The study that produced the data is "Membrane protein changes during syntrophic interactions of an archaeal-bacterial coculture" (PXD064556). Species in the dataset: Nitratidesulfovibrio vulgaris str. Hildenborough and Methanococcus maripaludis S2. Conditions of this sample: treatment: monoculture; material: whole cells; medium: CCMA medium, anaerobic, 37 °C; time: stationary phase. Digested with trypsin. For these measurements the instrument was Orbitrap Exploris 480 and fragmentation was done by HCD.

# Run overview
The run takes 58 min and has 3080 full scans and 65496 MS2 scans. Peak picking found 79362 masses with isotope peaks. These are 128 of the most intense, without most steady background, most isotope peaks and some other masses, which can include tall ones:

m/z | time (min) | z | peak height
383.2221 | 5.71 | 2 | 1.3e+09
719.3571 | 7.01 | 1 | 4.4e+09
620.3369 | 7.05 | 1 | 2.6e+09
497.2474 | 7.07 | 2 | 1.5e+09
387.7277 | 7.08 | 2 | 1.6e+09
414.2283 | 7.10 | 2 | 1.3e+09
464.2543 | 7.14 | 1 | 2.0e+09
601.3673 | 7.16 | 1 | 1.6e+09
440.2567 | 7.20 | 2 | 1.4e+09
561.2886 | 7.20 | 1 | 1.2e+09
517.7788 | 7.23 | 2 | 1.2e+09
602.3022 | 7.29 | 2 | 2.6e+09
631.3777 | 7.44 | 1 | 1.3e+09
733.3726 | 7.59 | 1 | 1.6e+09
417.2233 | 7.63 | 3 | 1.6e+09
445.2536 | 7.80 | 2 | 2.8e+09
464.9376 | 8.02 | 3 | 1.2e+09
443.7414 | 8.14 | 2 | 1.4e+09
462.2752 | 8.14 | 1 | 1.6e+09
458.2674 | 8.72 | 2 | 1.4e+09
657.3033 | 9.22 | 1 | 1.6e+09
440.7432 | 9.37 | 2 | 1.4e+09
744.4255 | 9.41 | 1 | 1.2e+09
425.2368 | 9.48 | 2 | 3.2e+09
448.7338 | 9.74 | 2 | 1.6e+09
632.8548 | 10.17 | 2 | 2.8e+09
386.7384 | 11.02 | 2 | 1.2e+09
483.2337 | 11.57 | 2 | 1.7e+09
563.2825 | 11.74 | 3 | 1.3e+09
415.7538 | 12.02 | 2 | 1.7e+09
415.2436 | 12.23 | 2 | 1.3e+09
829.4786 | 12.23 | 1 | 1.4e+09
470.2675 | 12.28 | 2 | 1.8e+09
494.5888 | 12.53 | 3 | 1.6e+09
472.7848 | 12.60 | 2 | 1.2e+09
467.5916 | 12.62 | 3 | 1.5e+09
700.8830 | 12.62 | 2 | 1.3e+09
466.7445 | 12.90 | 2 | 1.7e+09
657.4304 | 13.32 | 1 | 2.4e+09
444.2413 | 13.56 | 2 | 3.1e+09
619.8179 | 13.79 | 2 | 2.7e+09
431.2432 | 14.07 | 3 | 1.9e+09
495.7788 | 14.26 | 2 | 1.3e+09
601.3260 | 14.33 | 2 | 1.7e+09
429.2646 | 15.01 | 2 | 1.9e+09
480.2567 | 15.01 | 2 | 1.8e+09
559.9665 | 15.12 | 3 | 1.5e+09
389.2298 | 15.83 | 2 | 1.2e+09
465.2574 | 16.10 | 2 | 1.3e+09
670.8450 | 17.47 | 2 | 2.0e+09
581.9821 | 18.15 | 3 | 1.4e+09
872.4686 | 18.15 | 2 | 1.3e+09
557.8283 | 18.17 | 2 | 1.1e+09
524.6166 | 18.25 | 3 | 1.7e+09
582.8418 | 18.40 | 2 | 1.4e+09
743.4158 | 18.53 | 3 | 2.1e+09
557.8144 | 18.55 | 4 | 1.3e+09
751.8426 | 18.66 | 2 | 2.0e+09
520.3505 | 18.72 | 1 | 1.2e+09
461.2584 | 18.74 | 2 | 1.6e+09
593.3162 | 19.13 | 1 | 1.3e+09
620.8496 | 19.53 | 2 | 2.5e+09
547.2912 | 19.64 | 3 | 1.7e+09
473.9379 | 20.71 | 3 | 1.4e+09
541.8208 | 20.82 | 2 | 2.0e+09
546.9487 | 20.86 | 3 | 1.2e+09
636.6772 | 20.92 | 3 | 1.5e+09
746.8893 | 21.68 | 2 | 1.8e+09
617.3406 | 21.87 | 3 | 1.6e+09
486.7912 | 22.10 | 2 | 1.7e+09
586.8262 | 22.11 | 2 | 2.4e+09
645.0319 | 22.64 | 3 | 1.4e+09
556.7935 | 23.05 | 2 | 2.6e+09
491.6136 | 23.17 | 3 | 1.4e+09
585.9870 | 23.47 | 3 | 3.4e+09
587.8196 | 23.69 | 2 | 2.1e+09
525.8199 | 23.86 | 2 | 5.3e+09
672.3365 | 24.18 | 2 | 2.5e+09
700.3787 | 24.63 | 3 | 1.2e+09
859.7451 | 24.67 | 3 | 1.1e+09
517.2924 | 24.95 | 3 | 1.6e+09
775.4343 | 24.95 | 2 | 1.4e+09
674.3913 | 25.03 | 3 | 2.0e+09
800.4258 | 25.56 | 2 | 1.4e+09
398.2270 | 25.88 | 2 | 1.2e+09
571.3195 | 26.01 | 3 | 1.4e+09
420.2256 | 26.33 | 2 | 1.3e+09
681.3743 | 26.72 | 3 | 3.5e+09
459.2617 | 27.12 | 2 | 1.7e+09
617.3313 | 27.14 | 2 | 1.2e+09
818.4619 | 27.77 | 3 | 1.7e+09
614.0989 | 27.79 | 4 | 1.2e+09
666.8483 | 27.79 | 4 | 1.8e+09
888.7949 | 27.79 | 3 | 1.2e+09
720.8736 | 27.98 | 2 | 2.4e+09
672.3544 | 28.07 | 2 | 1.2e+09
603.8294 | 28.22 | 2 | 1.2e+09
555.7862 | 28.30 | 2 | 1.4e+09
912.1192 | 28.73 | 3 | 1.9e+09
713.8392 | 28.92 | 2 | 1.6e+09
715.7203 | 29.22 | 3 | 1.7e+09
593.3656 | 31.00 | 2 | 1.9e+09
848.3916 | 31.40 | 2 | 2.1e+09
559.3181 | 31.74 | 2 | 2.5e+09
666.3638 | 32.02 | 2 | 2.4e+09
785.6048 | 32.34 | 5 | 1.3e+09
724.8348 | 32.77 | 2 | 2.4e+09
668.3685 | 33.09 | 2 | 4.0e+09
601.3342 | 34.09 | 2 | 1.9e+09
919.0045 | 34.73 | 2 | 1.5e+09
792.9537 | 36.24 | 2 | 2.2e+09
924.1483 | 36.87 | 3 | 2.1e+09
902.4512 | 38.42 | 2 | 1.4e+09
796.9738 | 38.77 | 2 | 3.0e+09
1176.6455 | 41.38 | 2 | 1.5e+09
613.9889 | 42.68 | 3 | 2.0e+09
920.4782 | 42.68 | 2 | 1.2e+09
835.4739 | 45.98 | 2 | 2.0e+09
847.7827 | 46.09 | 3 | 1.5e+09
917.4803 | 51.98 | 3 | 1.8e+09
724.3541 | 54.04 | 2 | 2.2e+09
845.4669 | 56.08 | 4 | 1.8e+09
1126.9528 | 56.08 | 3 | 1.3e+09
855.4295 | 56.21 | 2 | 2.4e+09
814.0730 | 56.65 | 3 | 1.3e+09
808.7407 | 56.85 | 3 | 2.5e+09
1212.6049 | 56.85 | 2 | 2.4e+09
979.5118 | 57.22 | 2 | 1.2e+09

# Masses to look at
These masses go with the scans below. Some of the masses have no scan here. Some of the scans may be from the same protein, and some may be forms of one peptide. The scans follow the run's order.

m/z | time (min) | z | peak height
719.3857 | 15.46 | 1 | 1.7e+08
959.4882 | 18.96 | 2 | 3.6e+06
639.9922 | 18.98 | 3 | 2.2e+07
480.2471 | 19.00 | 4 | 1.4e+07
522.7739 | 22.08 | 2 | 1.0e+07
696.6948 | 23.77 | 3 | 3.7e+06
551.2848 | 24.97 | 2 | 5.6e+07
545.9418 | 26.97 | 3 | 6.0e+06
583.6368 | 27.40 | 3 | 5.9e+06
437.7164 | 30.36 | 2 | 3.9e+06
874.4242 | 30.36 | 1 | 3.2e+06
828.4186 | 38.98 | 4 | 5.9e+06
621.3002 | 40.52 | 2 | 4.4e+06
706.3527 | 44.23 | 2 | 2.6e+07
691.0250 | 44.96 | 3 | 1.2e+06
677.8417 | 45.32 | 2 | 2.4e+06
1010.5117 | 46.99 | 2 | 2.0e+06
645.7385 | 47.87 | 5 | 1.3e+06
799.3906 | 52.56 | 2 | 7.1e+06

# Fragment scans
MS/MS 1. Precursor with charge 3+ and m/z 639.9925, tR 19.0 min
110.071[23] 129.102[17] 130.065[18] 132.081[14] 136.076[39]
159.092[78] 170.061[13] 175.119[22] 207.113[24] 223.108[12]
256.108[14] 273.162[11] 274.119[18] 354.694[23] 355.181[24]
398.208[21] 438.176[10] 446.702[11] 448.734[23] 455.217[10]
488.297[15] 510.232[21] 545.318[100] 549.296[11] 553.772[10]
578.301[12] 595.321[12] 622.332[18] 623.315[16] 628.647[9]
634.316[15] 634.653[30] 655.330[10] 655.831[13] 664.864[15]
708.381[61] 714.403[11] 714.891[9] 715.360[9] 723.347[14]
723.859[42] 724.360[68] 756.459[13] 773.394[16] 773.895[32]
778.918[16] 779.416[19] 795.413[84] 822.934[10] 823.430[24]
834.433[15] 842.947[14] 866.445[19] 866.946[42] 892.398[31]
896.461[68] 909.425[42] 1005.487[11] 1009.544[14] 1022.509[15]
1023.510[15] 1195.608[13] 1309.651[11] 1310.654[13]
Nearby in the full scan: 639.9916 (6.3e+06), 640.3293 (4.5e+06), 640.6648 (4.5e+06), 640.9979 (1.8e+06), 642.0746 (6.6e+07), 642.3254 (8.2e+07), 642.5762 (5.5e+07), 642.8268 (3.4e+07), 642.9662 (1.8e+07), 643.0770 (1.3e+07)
Candidate: WSVVHNGEITSYGANKR [high]
Labelled peaks: 110.071 -> immonium H | 136.076 -> immonium Y | 159.092 -> immonium W | 175.119 -> y1 | 256.108 -> b2-H2O | 273.162 -> y5++ | 274.119 -> b2 | 354.694 -> y6++ | 355.181 -> b3-H2O | 398.208 -> y7++ | 438.176 -> int(HNGE) | 446.702 -> b8-NH3++ | 448.734 -> y8++ | 455.217 -> b8++ | 488.297 -> y4 | 545.318 -> y5 | 553.772 -> b10-NH3++ | 634.316 -> precursor-NH3+++ | 634.653 -> precursor-NH3+++ 13C | 655.330 -> y12++ | 655.831 -> y12++ 13C | 708.381 -> y6 | 723.859 -> y13++ | 724.360 -> y13++ 13C | 773.394 -> y14++ | 795.413 -> y7 | 822.934 -> y15++ | 866.445 -> y16++ | 892.398 -> b8-NH3 | 896.461 -> y8 | 909.425 -> b8 | 1005.487 -> b9-NH3 | 1009.544 -> y9 | 1022.509 -> b9 | 1023.510 -> b9 13C | 1195.608 -> y11 | 1309.651 -> y12 | 1310.654 -> y12 13C

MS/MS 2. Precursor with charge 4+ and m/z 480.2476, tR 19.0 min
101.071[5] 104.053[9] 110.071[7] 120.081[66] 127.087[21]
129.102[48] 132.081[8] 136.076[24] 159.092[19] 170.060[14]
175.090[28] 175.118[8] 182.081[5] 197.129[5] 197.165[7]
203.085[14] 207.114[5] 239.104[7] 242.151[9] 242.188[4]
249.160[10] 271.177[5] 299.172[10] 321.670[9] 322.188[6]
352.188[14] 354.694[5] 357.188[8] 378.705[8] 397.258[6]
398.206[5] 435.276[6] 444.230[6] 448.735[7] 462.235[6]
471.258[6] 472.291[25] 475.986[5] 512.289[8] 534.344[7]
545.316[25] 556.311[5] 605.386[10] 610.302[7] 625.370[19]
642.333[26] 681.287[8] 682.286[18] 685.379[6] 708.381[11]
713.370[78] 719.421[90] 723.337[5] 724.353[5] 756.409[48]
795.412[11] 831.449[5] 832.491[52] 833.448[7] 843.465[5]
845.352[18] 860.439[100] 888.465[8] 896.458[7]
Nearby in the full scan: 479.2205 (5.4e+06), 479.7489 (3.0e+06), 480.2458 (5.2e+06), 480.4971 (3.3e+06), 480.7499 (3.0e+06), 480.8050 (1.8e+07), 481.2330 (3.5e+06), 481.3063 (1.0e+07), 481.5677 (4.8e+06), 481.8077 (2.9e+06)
Same neutral mass as scan 1, in a different charge state and at about the same time. Shared peaks include scan 1's y1, y5, y6, y6++, y7, y7++, y8 and y8++.
Candidate: WSVVHNGEITSYGANKR [fairly high]
Labelled peaks: 110.071 -> immonium H | 136.076 -> immonium Y | 159.092 -> immonium W | 175.118 -> y1 | 354.694 -> y6++ | 398.206 -> y7++ | 448.735 -> y8++ | 475.986 -> precursor-NH3++++ | 545.316 -> y5 | 708.381 -> y6 | 795.412 -> y7 | 896.458 -> y8

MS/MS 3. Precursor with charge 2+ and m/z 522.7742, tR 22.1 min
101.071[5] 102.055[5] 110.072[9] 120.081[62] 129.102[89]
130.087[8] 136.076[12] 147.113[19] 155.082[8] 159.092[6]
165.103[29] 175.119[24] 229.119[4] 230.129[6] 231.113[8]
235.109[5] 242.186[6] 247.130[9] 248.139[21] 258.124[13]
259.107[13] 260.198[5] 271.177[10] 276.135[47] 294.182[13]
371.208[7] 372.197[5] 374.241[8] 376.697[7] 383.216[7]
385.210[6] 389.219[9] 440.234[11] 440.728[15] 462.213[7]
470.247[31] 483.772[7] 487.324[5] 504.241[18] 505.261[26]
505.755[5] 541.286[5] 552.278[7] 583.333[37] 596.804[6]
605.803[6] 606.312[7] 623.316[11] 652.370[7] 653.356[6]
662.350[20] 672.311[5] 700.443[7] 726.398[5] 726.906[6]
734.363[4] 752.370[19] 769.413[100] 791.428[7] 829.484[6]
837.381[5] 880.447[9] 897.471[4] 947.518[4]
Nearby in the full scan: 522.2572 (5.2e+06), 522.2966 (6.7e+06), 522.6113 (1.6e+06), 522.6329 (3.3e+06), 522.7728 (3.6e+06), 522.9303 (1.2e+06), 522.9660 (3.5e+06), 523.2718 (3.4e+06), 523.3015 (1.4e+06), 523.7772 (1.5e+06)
Candidate: FQWLSHAR [high]
Labelled peaks: 101.071 -> immonium Q | 110.072 -> immonium H | 120.081 -> immonium F | 159.092 -> immonium W | 175.119 -> y1 | 248.139 -> a2 | 258.124 -> b2-H2O | 259.107 -> b2-NH3 | 276.135 -> b2 | 376.697 -> y6-NH3++ | 383.216 -> y3 | 385.210 -> y6++ | 440.234 -> y7-H2O++ | 440.728 -> y7-NH3++ | 462.213 -> b3 | 470.247 -> y4 | 583.333 -> y5 | 769.413 -> y6 | 880.447 -> y7-NH3 | 897.471 -> y7

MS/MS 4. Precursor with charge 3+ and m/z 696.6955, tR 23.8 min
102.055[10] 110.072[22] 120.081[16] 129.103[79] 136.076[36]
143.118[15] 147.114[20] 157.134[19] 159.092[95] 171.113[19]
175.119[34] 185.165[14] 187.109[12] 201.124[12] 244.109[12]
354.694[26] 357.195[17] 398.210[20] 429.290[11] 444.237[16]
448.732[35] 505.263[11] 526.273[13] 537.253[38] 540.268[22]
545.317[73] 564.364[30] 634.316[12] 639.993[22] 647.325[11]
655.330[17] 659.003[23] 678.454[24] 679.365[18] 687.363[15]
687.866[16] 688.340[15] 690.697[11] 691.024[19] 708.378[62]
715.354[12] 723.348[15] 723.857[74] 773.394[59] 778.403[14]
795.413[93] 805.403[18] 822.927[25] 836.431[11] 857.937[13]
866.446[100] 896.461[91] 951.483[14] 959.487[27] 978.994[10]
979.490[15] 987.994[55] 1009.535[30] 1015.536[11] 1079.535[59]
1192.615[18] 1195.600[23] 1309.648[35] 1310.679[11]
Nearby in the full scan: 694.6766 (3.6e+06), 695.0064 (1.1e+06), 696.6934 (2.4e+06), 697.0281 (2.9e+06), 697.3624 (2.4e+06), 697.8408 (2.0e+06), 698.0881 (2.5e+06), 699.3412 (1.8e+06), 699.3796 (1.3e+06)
Against scan 2, the neutral mass is about 170.10 Da heavier. The peaks in common include scan 2's y1, y5, y6, y6++, y7, y7++, y8 and y8++.
Candidate: LGWSVVHNGEITSYGANKR [high]
Labelled peaks: 102.055 -> immonium E | 110.072 -> immonium H | 136.076 -> immonium Y | 143.118 -> a2 | 159.092 -> immonium W | 171.113 -> b2 | 175.119 -> y1 | 187.109 -> int(SV) | 244.109 -> int(GW) | 354.694 -> y6++ | 357.195 -> b3 | 398.210 -> y7++ | 448.732 -> y8++ | 540.268 -> b10++ | 545.317 -> y5 | 639.993 -> y17+++ | 647.325 -> b12++ | 655.330 -> y12++ | 659.003 -> y18+++ | 690.697 -> precursor-H2O+++ | 691.024 -> precursor-NH3+++ | 708.378 -> y6 | 715.354 -> y13-NH3++ | 723.857 -> y13++ | 773.394 -> y14++ | 795.413 -> y7 | 822.927 -> y15++ | 857.937 -> y16-NH3++ | 866.446 -> y16++ | 896.461 -> y8 | 959.487 -> y17++ | 978.994 -> y18-H2O++ | 979.490 -> y18-NH3++ | 987.994 -> y18++ | 1009.535 -> y9 | 1079.535 -> b10 | 1192.615 -> b11 | 1195.600 -> y11 | 1309.648 -> y12

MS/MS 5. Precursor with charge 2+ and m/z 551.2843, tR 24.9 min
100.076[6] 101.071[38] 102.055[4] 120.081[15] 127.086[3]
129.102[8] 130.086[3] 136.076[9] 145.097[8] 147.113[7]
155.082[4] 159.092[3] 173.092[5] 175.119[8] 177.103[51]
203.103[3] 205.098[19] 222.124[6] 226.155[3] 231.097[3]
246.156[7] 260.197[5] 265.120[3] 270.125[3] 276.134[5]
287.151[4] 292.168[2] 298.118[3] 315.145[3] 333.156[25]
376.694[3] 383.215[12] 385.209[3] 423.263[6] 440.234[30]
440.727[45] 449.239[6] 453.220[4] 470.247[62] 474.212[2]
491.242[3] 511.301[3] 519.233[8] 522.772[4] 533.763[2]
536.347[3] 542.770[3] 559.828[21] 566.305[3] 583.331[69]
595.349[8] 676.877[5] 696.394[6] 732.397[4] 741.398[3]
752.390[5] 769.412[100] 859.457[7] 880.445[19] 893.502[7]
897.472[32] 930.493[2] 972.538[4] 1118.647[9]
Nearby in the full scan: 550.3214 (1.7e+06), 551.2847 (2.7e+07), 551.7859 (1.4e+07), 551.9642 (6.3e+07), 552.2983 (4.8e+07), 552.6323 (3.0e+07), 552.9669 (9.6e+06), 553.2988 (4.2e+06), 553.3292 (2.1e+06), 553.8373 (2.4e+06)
Against scan 3, the neutral mass is about 57.02 Da heavier. Shared peaks include that scan's y1, y3, y4, y5, y6, y6++ and y7. Shifted by that mass: scan 3's b2 to 333.156 (b3 here), b3 to 519.233 (b4 here).
Candidate: GFQWLSHAR [high]
Labelled peaks: 101.071 -> immonium Q | 120.081 -> immonium F | 159.092 -> immonium W | 175.119 -> y1 | 177.103 -> a2 | 205.098 -> b2 | 246.156 -> y2 | 276.134 -> int(FQ) | 292.168 -> y5++ | 315.145 -> b3-H2O | 333.156 -> b3 | 376.694 -> y6-NH3++ | 383.215 -> y3 | 385.209 -> y6++ | 440.234 -> y7-H2O++ | 440.727 -> y7-NH3++ | 449.239 -> y7++ | 453.220 -> y4-NH3 | 470.247 -> y4 | 491.242 -> a4 | 519.233 -> b4 | 522.772 -> y8++ | 542.770 -> precursor-NH3++ | 566.305 -> y5-NH3 | 583.331 -> y5 | 752.390 -> y6-NH3 | 769.412 -> y6 | 880.445 -> y7-NH3 | 897.472 -> y7
Another precursor seems to contribute: ATEYAPKDEIIYIK (3+), giving 147.113 -> y1 | 173.092 -> b2 | 260.197 -> y2 | 423.263 -> y3 | 536.347 -> y4 | 893.502 -> y7 | 1118.647 -> y9

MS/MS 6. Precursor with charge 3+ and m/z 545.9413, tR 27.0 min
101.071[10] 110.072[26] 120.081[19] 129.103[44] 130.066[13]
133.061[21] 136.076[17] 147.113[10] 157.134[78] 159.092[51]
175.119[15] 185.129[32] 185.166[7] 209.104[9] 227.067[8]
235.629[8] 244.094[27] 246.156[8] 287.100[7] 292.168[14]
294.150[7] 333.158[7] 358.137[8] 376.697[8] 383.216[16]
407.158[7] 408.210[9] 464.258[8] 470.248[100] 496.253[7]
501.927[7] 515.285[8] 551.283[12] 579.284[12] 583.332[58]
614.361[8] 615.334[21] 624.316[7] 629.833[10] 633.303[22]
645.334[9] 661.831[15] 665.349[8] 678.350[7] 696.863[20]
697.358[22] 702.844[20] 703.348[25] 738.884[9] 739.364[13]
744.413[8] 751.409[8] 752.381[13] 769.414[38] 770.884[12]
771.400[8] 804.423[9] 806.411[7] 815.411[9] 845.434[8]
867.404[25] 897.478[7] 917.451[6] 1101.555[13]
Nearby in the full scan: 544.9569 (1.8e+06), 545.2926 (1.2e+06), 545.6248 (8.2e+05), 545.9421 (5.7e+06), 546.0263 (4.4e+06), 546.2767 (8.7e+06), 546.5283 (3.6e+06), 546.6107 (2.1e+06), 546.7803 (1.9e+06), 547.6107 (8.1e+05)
Against scan 5, the neutral mass is about 534.25 Da heavier. The peaks in common include that scan's y1, y2, y3, y4, y5, y5++, y6 and y7. Moved by the same mass: scan 5's b3 to 867.404 (b7 here).
Candidate: DQYKGFQWLSHAR [high]
Labelled peaks: 101.071 -> immonium Q | 110.072 -> immonium H | 120.081 -> immonium F | 136.076 -> immonium Y | 159.092 -> immonium W | 175.119 -> y1 | 209.104 -> int(HA) | 227.067 -> b2-NH3 | 235.629 -> y4++ | 244.094 -> b2 | 246.156 -> y2 | 292.168 -> y5++ | 333.158 -> int(GFQ) | 376.697 -> y6-NH3++ | 383.216 -> y3 | 407.158 -> b3 | 470.248 -> y4 | 551.283 -> y9++ | 583.332 -> y5 | 615.334 -> y10++ | 696.863 -> y11++ | 697.358 -> y11++ 13C | 751.409 -> y6-H2O | 752.381 -> y6-NH3 | 769.414 -> y6 | 867.404 -> b7 | 897.478 -> y7 | 1101.555 -> y9

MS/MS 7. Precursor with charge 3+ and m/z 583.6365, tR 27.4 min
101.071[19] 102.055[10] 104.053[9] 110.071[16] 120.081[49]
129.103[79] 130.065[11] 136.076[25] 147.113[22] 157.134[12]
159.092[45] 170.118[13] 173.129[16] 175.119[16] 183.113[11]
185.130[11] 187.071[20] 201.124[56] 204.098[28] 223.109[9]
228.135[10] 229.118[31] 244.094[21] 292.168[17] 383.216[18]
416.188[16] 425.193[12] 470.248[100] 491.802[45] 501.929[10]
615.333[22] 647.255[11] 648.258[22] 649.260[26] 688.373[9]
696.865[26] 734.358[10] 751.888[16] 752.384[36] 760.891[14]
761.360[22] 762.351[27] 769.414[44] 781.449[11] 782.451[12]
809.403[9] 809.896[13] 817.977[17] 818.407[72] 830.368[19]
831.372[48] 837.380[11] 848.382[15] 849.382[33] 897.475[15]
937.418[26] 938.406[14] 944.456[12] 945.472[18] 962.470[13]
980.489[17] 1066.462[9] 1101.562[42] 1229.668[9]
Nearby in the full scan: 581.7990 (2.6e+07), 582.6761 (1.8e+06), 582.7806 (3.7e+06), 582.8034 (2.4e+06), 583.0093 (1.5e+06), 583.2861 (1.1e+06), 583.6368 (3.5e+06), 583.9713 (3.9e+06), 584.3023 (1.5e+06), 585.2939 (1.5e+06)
Compared with scan 6, the neutral mass is about 113.09 Da heavier. The peaks in common include that scan's y3, y4, y5++, y6, y7, y9, y10++ and y11++. Moved by the same mass: that scan's b7 to 980.489 (b8 here).
Candidate: IDQYKGFQWLSHAR [high]
Labelled peaks: 101.071 -> immonium Q | 110.071 -> immonium H | 120.081 -> immonium F | 136.076 -> immonium Y | 159.092 -> immonium W | 175.119 -> y1 | 201.124 -> a2 | 229.118 -> b2 | 244.094 -> int(DQ) | 292.168 -> y5++ | 383.216 -> y3 | 470.248 -> y4 | 615.333 -> y10++ | 696.865 -> y11++ | 751.888 -> y12-H2O++ | 752.384 -> b12++ | 760.891 -> y12++ | 769.414 -> y6 | 809.403 -> y13-H2O++ | 809.896 -> y13-NH3++ | 818.407 -> y13++ | 897.475 -> y7 | 962.470 -> b8-H2O | 980.489 -> b8 | 1101.562 -> y9 | 1229.668 -> y10

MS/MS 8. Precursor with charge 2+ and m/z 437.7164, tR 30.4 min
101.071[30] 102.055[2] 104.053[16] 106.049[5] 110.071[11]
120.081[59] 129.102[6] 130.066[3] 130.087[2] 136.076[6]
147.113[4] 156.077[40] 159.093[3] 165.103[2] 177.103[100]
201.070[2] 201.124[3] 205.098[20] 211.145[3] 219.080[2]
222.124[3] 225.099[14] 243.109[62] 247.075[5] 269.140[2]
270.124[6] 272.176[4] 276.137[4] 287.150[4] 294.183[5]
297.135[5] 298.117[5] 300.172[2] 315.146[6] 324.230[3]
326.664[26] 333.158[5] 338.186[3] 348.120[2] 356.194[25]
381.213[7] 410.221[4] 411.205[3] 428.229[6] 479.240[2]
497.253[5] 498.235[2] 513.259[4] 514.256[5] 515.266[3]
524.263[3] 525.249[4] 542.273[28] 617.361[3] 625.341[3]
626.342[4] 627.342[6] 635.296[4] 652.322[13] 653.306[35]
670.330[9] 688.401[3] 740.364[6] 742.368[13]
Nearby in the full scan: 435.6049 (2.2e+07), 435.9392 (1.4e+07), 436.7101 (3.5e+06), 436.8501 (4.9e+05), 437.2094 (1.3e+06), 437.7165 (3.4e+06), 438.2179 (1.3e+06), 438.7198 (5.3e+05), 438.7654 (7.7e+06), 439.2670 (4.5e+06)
Against scan 5, the neutral mass is about 227.14 Da lighter. Shared peaks include that scan's b2 and b3. Shifted by that mass: scan 5's y3 to 156.077 (y1 here), y4 to 243.109 (y2 here), y5 to 356.194 (y3 here), y6 to 542.273 (y4 here), y7 to 670.330 (y5 here).
Candidate: GFQWLSH [high]
Labelled peaks: 101.071 -> immonium Q | 110.071 -> immonium H | 120.081 -> immonium F | 156.077 -> y1 | 159.093 -> immonium W | 177.103 -> a2 | 201.124 -> int(LS) | 205.098 -> b2 | 225.099 -> y2-H2O | 243.109 -> y2 | 272.176 -> int(WL-CO) | 276.137 -> int(FQ) | 300.172 -> int(WL) | 315.146 -> b3-H2O | 326.664 -> y5-H2O++ | 333.158 -> b3 | 338.186 -> y3-H2O | 356.194 -> y3 | 428.229 -> int(QWL) | 515.266 -> int(QWLS) | 524.263 -> y4-H2O | 542.273 -> y4 | 652.322 -> y5-H2O | 653.306 -> y5-NH3 | 670.330 -> y5

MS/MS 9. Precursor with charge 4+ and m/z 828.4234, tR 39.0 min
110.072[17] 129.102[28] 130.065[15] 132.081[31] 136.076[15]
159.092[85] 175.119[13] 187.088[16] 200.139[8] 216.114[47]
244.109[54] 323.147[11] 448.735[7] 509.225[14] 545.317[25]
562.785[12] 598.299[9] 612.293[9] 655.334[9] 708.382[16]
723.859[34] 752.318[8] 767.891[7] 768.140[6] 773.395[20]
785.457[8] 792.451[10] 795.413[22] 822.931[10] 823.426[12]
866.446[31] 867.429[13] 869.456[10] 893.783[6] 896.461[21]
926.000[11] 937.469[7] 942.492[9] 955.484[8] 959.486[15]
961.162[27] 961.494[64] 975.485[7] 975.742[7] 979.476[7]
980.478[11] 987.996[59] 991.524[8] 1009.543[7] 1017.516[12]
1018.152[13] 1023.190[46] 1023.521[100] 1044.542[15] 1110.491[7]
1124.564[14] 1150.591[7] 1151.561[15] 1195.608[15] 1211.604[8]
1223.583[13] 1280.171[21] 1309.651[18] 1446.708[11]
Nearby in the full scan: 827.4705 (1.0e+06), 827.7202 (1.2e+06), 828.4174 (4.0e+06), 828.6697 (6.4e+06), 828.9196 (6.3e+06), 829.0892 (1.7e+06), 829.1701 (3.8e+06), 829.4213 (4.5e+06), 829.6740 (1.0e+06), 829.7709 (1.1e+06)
Against scan 4, this peptide measures about 1222.60 Da heavier. The peaks in common include scan 4's y12, y12++, y13++, y14++, y15++, y16++, y17++ and y18++. Shifted by that mass, divided by the ion's charge: scan 4's b10++ to 1151.561 (b21++ here).
Candidate: GWWGGAHPFNLLGWSVVHNGEITSYGANKR [fairly high]
Labelled peaks: 110.072 -> immonium H | 136.076 -> immonium Y | 159.092 -> immonium W | 175.119 -> y1 | 216.114 -> a2 | 244.109 -> b2 | 323.147 -> int(GGAH) | 448.735 -> y8++ | 545.317 -> y5 | 612.293 -> b11++ | 655.334 -> y12++ | 708.382 -> y6 | 723.859 -> y13++ | 752.318 -> b7 | 773.395 -> y14++ | 795.413 -> y7 | 822.931 -> y15++ | 823.426 -> y15++ 13C | 866.446 -> y16++ | 896.461 -> y8 | 959.486 -> y17++ | 961.162 -> y27+++ | 961.494 -> y27+++ 13C | 979.476 -> y18-NH3++ | 987.996 -> y18++ | 991.524 -> y9-H2O | 1009.543 -> y9 | 1023.190 -> y28+++ | 1023.521 -> y28+++ 13C | 1044.542 -> y19++ | 1110.491 -> b10 | 1151.561 -> b21++ | 1195.608 -> y11 | 1223.583 -> b11 | 1280.171 -> y23++ | 1309.651 -> y12 | 1446.708 -> y13

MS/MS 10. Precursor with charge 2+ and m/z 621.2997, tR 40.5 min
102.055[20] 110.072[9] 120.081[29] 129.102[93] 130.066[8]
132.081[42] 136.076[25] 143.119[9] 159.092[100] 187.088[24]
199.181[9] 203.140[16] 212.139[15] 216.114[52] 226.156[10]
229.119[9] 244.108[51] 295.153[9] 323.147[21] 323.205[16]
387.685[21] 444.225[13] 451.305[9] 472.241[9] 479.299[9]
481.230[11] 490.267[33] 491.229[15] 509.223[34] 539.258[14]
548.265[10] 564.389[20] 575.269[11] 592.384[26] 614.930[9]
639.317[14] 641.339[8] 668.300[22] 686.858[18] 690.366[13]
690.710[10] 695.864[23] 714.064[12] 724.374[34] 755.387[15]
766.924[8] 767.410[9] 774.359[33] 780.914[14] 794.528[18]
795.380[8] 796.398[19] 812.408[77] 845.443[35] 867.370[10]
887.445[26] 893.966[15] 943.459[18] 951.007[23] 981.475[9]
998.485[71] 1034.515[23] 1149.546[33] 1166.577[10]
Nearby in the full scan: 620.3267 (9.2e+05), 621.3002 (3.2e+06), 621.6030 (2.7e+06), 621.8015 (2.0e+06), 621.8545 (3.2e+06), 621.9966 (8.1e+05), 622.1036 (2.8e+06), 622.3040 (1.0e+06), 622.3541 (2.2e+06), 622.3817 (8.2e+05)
Candidate: GWWGGAHPFNL [medium]
Labelled peaks: 110.072 -> immonium H | 120.081 -> immonium F | 159.092 -> immonium W | 216.114 -> a2 | 229.119 -> y2-NH3 | 244.108 -> b2 | 323.147 -> int(GGAH) | 490.267 -> y4 | 491.229 -> y9-NH3++ | 755.387 -> y7 | 795.380 -> y8-NH3 | 812.408 -> y8 | 998.485 -> y9

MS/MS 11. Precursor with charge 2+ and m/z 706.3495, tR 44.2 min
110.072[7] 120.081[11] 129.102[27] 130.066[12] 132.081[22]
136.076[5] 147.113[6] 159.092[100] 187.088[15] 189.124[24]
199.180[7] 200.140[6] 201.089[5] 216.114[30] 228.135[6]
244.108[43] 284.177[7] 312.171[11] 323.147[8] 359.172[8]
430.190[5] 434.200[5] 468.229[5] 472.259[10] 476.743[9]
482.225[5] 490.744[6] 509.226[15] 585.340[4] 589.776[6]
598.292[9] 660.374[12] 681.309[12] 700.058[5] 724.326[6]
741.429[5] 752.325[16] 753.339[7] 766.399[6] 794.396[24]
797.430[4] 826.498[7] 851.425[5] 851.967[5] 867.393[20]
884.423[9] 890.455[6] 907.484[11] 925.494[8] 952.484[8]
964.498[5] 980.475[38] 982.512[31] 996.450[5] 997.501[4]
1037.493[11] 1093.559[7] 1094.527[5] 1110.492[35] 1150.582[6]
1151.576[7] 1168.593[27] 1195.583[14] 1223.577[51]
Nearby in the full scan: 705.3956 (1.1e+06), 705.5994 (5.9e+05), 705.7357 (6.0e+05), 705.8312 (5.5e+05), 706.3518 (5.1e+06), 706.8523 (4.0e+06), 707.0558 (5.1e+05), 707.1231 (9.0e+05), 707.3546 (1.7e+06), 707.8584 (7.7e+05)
Relative to scan 9, this peptide measures about 1898.98 Da lighter. The peaks in common include scan 9's b2, b7, b10 and b11.
Candidate: GWWGGAHPFNLLG [high]
Labelled peaks: 110.072 -> immonium H | 120.081 -> immonium F | 159.092 -> immonium W | 189.124 -> y2 | 200.140 -> int(NL-CO) | 216.114 -> a2 | 228.135 -> int(NL) | 244.108 -> b2 | 323.147 -> int(GGAH) | 359.172 -> int(PFN) | 430.190 -> b3 | 472.259 -> int(PFNL) | 585.340 -> int(PFNLL) | 660.374 -> y6 | 752.325 -> b7 | 797.430 -> y7 | 925.494 -> y9 | 982.512 -> y10 | 996.450 -> b9 | 1110.492 -> b10 | 1168.593 -> y11 | 1195.583 -> a11 | 1223.577 -> b11

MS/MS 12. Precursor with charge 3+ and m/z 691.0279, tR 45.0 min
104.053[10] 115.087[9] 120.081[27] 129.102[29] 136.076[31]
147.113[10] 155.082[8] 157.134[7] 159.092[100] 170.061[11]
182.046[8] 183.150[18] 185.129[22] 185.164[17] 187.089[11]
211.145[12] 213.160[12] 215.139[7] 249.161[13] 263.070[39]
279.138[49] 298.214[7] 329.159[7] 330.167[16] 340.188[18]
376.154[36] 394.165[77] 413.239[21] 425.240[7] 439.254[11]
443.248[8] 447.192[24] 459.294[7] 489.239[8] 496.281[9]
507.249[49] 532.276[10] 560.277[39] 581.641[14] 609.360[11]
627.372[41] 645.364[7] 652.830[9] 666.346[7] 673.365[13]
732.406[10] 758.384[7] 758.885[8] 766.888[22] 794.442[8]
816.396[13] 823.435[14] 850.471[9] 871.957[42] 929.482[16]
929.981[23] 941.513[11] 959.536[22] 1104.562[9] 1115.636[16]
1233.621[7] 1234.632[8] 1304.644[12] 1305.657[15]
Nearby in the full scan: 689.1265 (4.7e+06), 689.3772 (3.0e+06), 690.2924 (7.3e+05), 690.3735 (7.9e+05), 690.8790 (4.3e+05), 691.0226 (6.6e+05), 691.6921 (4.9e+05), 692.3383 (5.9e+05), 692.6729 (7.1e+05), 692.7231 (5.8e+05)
Candidate: AAWPLEVAEYFKIDQYK [high]
Labelled peaks: 115.087 -> a2 | 120.081 -> immonium F | 129.102 -> y1-H2O | 136.076 -> immonium Y | 147.113 -> y1 | 159.092 -> immonium W | 329.159 -> b3 | 340.188 -> int(PLE) | 413.239 -> int(LEVA) | 439.254 -> int(PLEV) | 581.641 -> y14+++ | 652.830 -> y10++ | 666.346 -> y5 | 758.384 -> y12-NH3++ | 758.885 -> y12-NH3++ 13C | 766.888 -> y12++ | 794.442 -> y6 | 823.435 -> y13++ | 871.957 -> y14++ | 941.513 -> y7 | 1104.562 -> y8 | 1233.621 -> y9 | 1234.632 -> y9 13C | 1304.644 -> y10 | 1305.657 -> y10 13C

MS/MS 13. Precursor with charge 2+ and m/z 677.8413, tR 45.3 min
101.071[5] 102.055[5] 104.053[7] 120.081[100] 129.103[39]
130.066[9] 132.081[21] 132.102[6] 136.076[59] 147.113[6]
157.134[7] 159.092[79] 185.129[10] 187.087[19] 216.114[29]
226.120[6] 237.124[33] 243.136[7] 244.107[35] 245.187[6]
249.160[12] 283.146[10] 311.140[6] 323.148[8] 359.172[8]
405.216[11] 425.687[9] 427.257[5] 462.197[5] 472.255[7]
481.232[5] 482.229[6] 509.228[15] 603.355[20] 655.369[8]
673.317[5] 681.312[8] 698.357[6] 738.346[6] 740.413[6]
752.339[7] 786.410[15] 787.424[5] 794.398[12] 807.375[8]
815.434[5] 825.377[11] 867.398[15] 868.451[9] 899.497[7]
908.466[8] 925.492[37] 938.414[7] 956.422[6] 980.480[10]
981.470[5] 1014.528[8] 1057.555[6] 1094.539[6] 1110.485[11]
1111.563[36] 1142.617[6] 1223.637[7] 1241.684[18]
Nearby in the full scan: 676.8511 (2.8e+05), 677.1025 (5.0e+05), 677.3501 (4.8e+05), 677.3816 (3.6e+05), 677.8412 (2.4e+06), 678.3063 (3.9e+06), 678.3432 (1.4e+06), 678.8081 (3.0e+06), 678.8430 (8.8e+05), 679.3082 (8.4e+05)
Against scan 11, the neutral mass is about 57.02 Da lighter. Shared peaks include that scan's b2, b7 and b10. Shifted by that mass: that scan's y2 to 132.102 (y1 here), y6 to 603.355 (y5 here), y7 to 740.413 (y6 here), y10 to 925.492 (y9 here), y11 to 1111.563 (y10 here).
Candidate: GWWGGAHPFNLL [high]
Labelled peaks: 120.081 -> immonium F | 132.102 -> y1 | 159.092 -> immonium W | 216.114 -> a2 | 244.107 -> b2 | 245.187 -> y2 | 323.148 -> int(GGAH) | 359.172 -> int(PFN) | 472.255 -> int(PFNL) | 603.355 -> y5 | 740.413 -> y6 | 752.339 -> b7 | 868.451 -> y8 | 908.466 -> y9-NH3 | 925.492 -> y9 | 1094.539 -> y10-NH3 | 1110.485 -> b10 | 1111.563 -> y10

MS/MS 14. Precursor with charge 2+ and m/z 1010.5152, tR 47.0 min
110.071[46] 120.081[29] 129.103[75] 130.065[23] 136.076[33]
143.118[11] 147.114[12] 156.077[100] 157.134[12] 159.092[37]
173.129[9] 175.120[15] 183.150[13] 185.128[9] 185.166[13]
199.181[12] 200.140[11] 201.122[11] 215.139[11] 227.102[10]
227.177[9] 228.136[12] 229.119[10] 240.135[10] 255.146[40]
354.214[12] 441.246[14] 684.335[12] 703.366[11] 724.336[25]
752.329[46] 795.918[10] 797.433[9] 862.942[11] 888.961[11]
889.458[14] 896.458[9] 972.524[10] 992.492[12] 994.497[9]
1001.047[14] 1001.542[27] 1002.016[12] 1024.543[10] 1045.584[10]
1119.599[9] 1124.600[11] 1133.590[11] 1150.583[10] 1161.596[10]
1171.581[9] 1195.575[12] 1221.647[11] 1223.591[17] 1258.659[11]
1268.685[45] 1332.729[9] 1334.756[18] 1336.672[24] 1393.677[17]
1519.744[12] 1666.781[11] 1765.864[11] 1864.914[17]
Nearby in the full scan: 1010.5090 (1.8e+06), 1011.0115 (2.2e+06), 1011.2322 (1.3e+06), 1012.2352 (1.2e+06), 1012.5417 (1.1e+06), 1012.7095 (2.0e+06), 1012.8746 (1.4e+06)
Against scan 11, the neutral mass is about 608.33 Da heavier. Shared peaks include scan 11's b7 and b11. Moved by the same mass: that scan's y6 to 1268.685 (y11 here).
Candidate: GWWGGAHPFNLLGWSVVH [fairly high]
Labelled peaks: 110.071 -> immonium H | 120.081 -> immonium F | 156.077 -> y1 | 159.092 -> immonium W | 199.181 -> int(LL-CO) | 200.140 -> int(NL-CO) | 227.177 -> int(LL) | 228.136 -> int(NL) | 255.146 -> y2 | 354.214 -> y3 | 441.246 -> y4 | 684.335 -> y6 | 703.366 -> y12++ | 724.336 -> a7 | 752.329 -> b7 | 795.918 -> y15++ | 797.433 -> y7 | 888.961 -> y16++ | 889.458 -> y16++ 13C | 1024.543 -> y9 | 1195.575 -> a11 | 1223.591 -> b11 | 1268.685 -> y11 | 1336.672 -> b12 | 1393.677 -> b13 | 1666.781 -> b15 | 1765.864 -> b16 | 1864.914 -> b17

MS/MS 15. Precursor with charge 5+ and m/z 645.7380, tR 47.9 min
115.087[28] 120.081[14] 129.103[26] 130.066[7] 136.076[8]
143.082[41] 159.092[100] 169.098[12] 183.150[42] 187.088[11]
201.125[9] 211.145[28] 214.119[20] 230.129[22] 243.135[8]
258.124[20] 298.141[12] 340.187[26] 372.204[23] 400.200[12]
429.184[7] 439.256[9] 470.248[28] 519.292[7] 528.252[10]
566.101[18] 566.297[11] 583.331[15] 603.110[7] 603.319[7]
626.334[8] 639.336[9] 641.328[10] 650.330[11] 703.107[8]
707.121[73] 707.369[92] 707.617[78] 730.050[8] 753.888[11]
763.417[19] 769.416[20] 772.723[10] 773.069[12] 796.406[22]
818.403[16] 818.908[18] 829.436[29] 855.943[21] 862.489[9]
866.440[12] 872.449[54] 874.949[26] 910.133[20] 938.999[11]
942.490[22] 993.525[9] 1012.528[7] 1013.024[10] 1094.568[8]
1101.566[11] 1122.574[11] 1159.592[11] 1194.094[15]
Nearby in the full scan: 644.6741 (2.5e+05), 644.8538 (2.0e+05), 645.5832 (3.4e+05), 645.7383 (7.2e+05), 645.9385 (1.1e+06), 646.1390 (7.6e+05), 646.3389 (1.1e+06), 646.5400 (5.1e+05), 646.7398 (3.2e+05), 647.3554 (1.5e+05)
Compared with scan 7, the neutral mass is about 1475.77 Da heavier. Recurring here: scan 7's y4, y6, y9 and y13++.
Candidate: AAAWPLEVAEYFKIDQYKGFQWLSHAR [high]
Labelled peaks: 115.087 -> a2 | 120.081 -> immonium F | 136.076 -> immonium Y | 143.082 -> b2 | 159.092 -> immonium W | 183.150 -> int(PL-CO) | 201.125 -> int(LS) | 211.145 -> int(PL) | 214.119 -> b3 | 230.129 -> int(AW-CO) | 243.135 -> int(LE) | 258.124 -> int(AW) | 340.187 -> int(PLE) | 372.204 -> a4 | 400.200 -> b4 | 439.256 -> int(PLEV) | 470.248 -> y4 | 566.297 -> y5-NH3 | 583.331 -> y5 | 603.110 -> y24^5 | 626.334 -> y15+++ | 639.336 -> int(PLEVAE) | 769.416 -> y6 | 772.723 -> y18+++ | 796.406 -> y19+++ | 818.403 -> y13++ | 818.908 -> y13++ 13C | 829.436 -> y20+++ | 866.440 -> y14-NH3++ | 872.449 -> y21+++ | 874.949 -> y14++ | 910.133 -> y22+++ | 938.999 -> y15++ | 942.490 -> y23+++ | 1012.528 -> y16++ | 1013.024 -> y16++ 13C | 1101.566 -> y9 | 1194.094 -> y19++

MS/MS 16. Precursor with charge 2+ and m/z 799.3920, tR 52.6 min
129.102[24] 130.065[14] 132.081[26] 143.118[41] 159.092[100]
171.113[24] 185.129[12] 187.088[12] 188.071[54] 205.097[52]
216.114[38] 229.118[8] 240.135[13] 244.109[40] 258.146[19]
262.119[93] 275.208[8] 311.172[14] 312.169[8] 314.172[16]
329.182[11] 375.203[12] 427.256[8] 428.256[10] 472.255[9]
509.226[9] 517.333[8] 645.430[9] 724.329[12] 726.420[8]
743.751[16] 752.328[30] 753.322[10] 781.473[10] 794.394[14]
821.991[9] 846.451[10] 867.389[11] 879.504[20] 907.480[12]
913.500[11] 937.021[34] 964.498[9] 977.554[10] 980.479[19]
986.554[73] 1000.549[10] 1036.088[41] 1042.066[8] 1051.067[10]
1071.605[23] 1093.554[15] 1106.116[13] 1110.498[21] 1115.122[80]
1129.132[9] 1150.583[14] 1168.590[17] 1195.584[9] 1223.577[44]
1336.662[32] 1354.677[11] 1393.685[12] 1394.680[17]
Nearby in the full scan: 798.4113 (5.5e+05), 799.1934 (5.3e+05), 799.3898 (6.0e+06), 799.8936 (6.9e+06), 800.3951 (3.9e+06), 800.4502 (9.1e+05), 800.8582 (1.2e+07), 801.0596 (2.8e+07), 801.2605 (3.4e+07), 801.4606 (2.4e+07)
Against scan 11, the neutral mass is about 186.09 Da heavier. Recurring here: that scan's b2, b7, b10 and b11. Moved by the same mass: that scan's y2 to 375.203 (y3 here), y6 to 846.451 (y7 here), y10 to 1168.590 (y11 here), y11 to 1354.677 (y12 here).
Candidate: GWWGGAHPFNLLGW [high]
Labelled peaks: 159.092 -> immonium W | 187.088 -> y1-H2O | 205.097 -> y1 | 216.114 -> a2 | 244.109 -> b2 | 262.119 -> y2 | 375.203 -> y3 | 472.255 -> int(PFNL) | 724.329 -> a7 | 752.328 -> b7 | 846.451 -> y7 | 1110.498 -> b10 | 1168.590 -> y11 | 1195.584 -> a11 | 1223.577 -> b11 | 1336.662 -> b12 | 1354.677 -> y12 | 1393.685 -> b13 | 1394.680 -> b13 13C

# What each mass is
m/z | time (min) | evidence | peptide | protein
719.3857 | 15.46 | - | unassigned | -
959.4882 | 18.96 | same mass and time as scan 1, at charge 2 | WSVVHNGEITSYGANKR | Glutamate synthase large subunit archaeal subunit 1 (Q6M138)
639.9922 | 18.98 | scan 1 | WSVVHNGEITSYGANKR | Glutamate synthase large subunit archaeal subunit 1 (Q6M138)
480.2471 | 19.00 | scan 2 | WSVVHNGEITSYGANKR | Glutamate synthase large subunit archaeal subunit 1 (Q6M138)
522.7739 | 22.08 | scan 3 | FQWLSHAR | Glutamate synthase large subunit archaeal subunit 1 (Q6M138)
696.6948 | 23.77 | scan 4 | LGWSVVHNGEITSYGANKR | Glutamate synthase large subunit archaeal subunit 1 (Q6M138)
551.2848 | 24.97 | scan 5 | GFQWLSHAR | Glutamate synthase large subunit archaeal subunit 1 (Q6M138)
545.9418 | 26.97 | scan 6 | DQYKGFQWLSHAR | Glutamate synthase large subunit archaeal subunit 1 (Q6M138)
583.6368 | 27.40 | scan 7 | IDQYKGFQWLSHAR | Glutamate synthase large subunit archaeal subunit 1 (Q6M138)
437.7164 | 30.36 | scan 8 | GFQWLSH | Glutamate synthase large subunit archaeal subunit 1 (Q6M138)
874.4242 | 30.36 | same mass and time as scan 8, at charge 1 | GFQWLSH | Glutamate synthase large subunit archaeal subunit 1 (Q6M138)
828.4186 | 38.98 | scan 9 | GWWGGAHPFNLLGWSVVHNGEITSYGANKR | Glutamate synthase large subunit archaeal subunit 1 (Q6M138)
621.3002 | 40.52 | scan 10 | GWWGGAHPFNL (uncertain) | Glutamate synthase large subunit archaeal subunit 1 (Q6M138), if the peptide is right
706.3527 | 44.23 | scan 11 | GWWGGAHPFNLLG | Glutamate synthase large subunit archaeal subunit 1 (Q6M138)
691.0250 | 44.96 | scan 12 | AAWPLEVAEYFKIDQYK | Glutamate synthase large subunit archaeal subunit 1 (Q6M138)
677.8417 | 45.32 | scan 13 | GWWGGAHPFNLL | Glutamate synthase large subunit archaeal subunit 1 (Q6M138)
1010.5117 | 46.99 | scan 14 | GWWGGAHPFNLLGWSVVH | Glutamate synthase large subunit archaeal subunit 1 (Q6M138)
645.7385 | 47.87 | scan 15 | AAAWPLEVAEYFKIDQYKGFQWLSHAR | Glutamate synthase large subunit archaeal subunit 1 (Q6M138)
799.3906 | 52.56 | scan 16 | GWWGGAHPFNLLGW | Glutamate synthase large subunit archaeal subunit 1 (Q6M138)

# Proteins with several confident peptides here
- Scans 1, 2, 3, 4, 5, 6, 7, 8, 9, 11, 12, 13, 14, 15 and 16: 14 peptides of Glutamate synthase large subunit archaeal subunit 1 (MMP0080, Q6M138). These scans cover residues 146-172 and 179-208 of its 363 residues. Scan 10 may belong here too.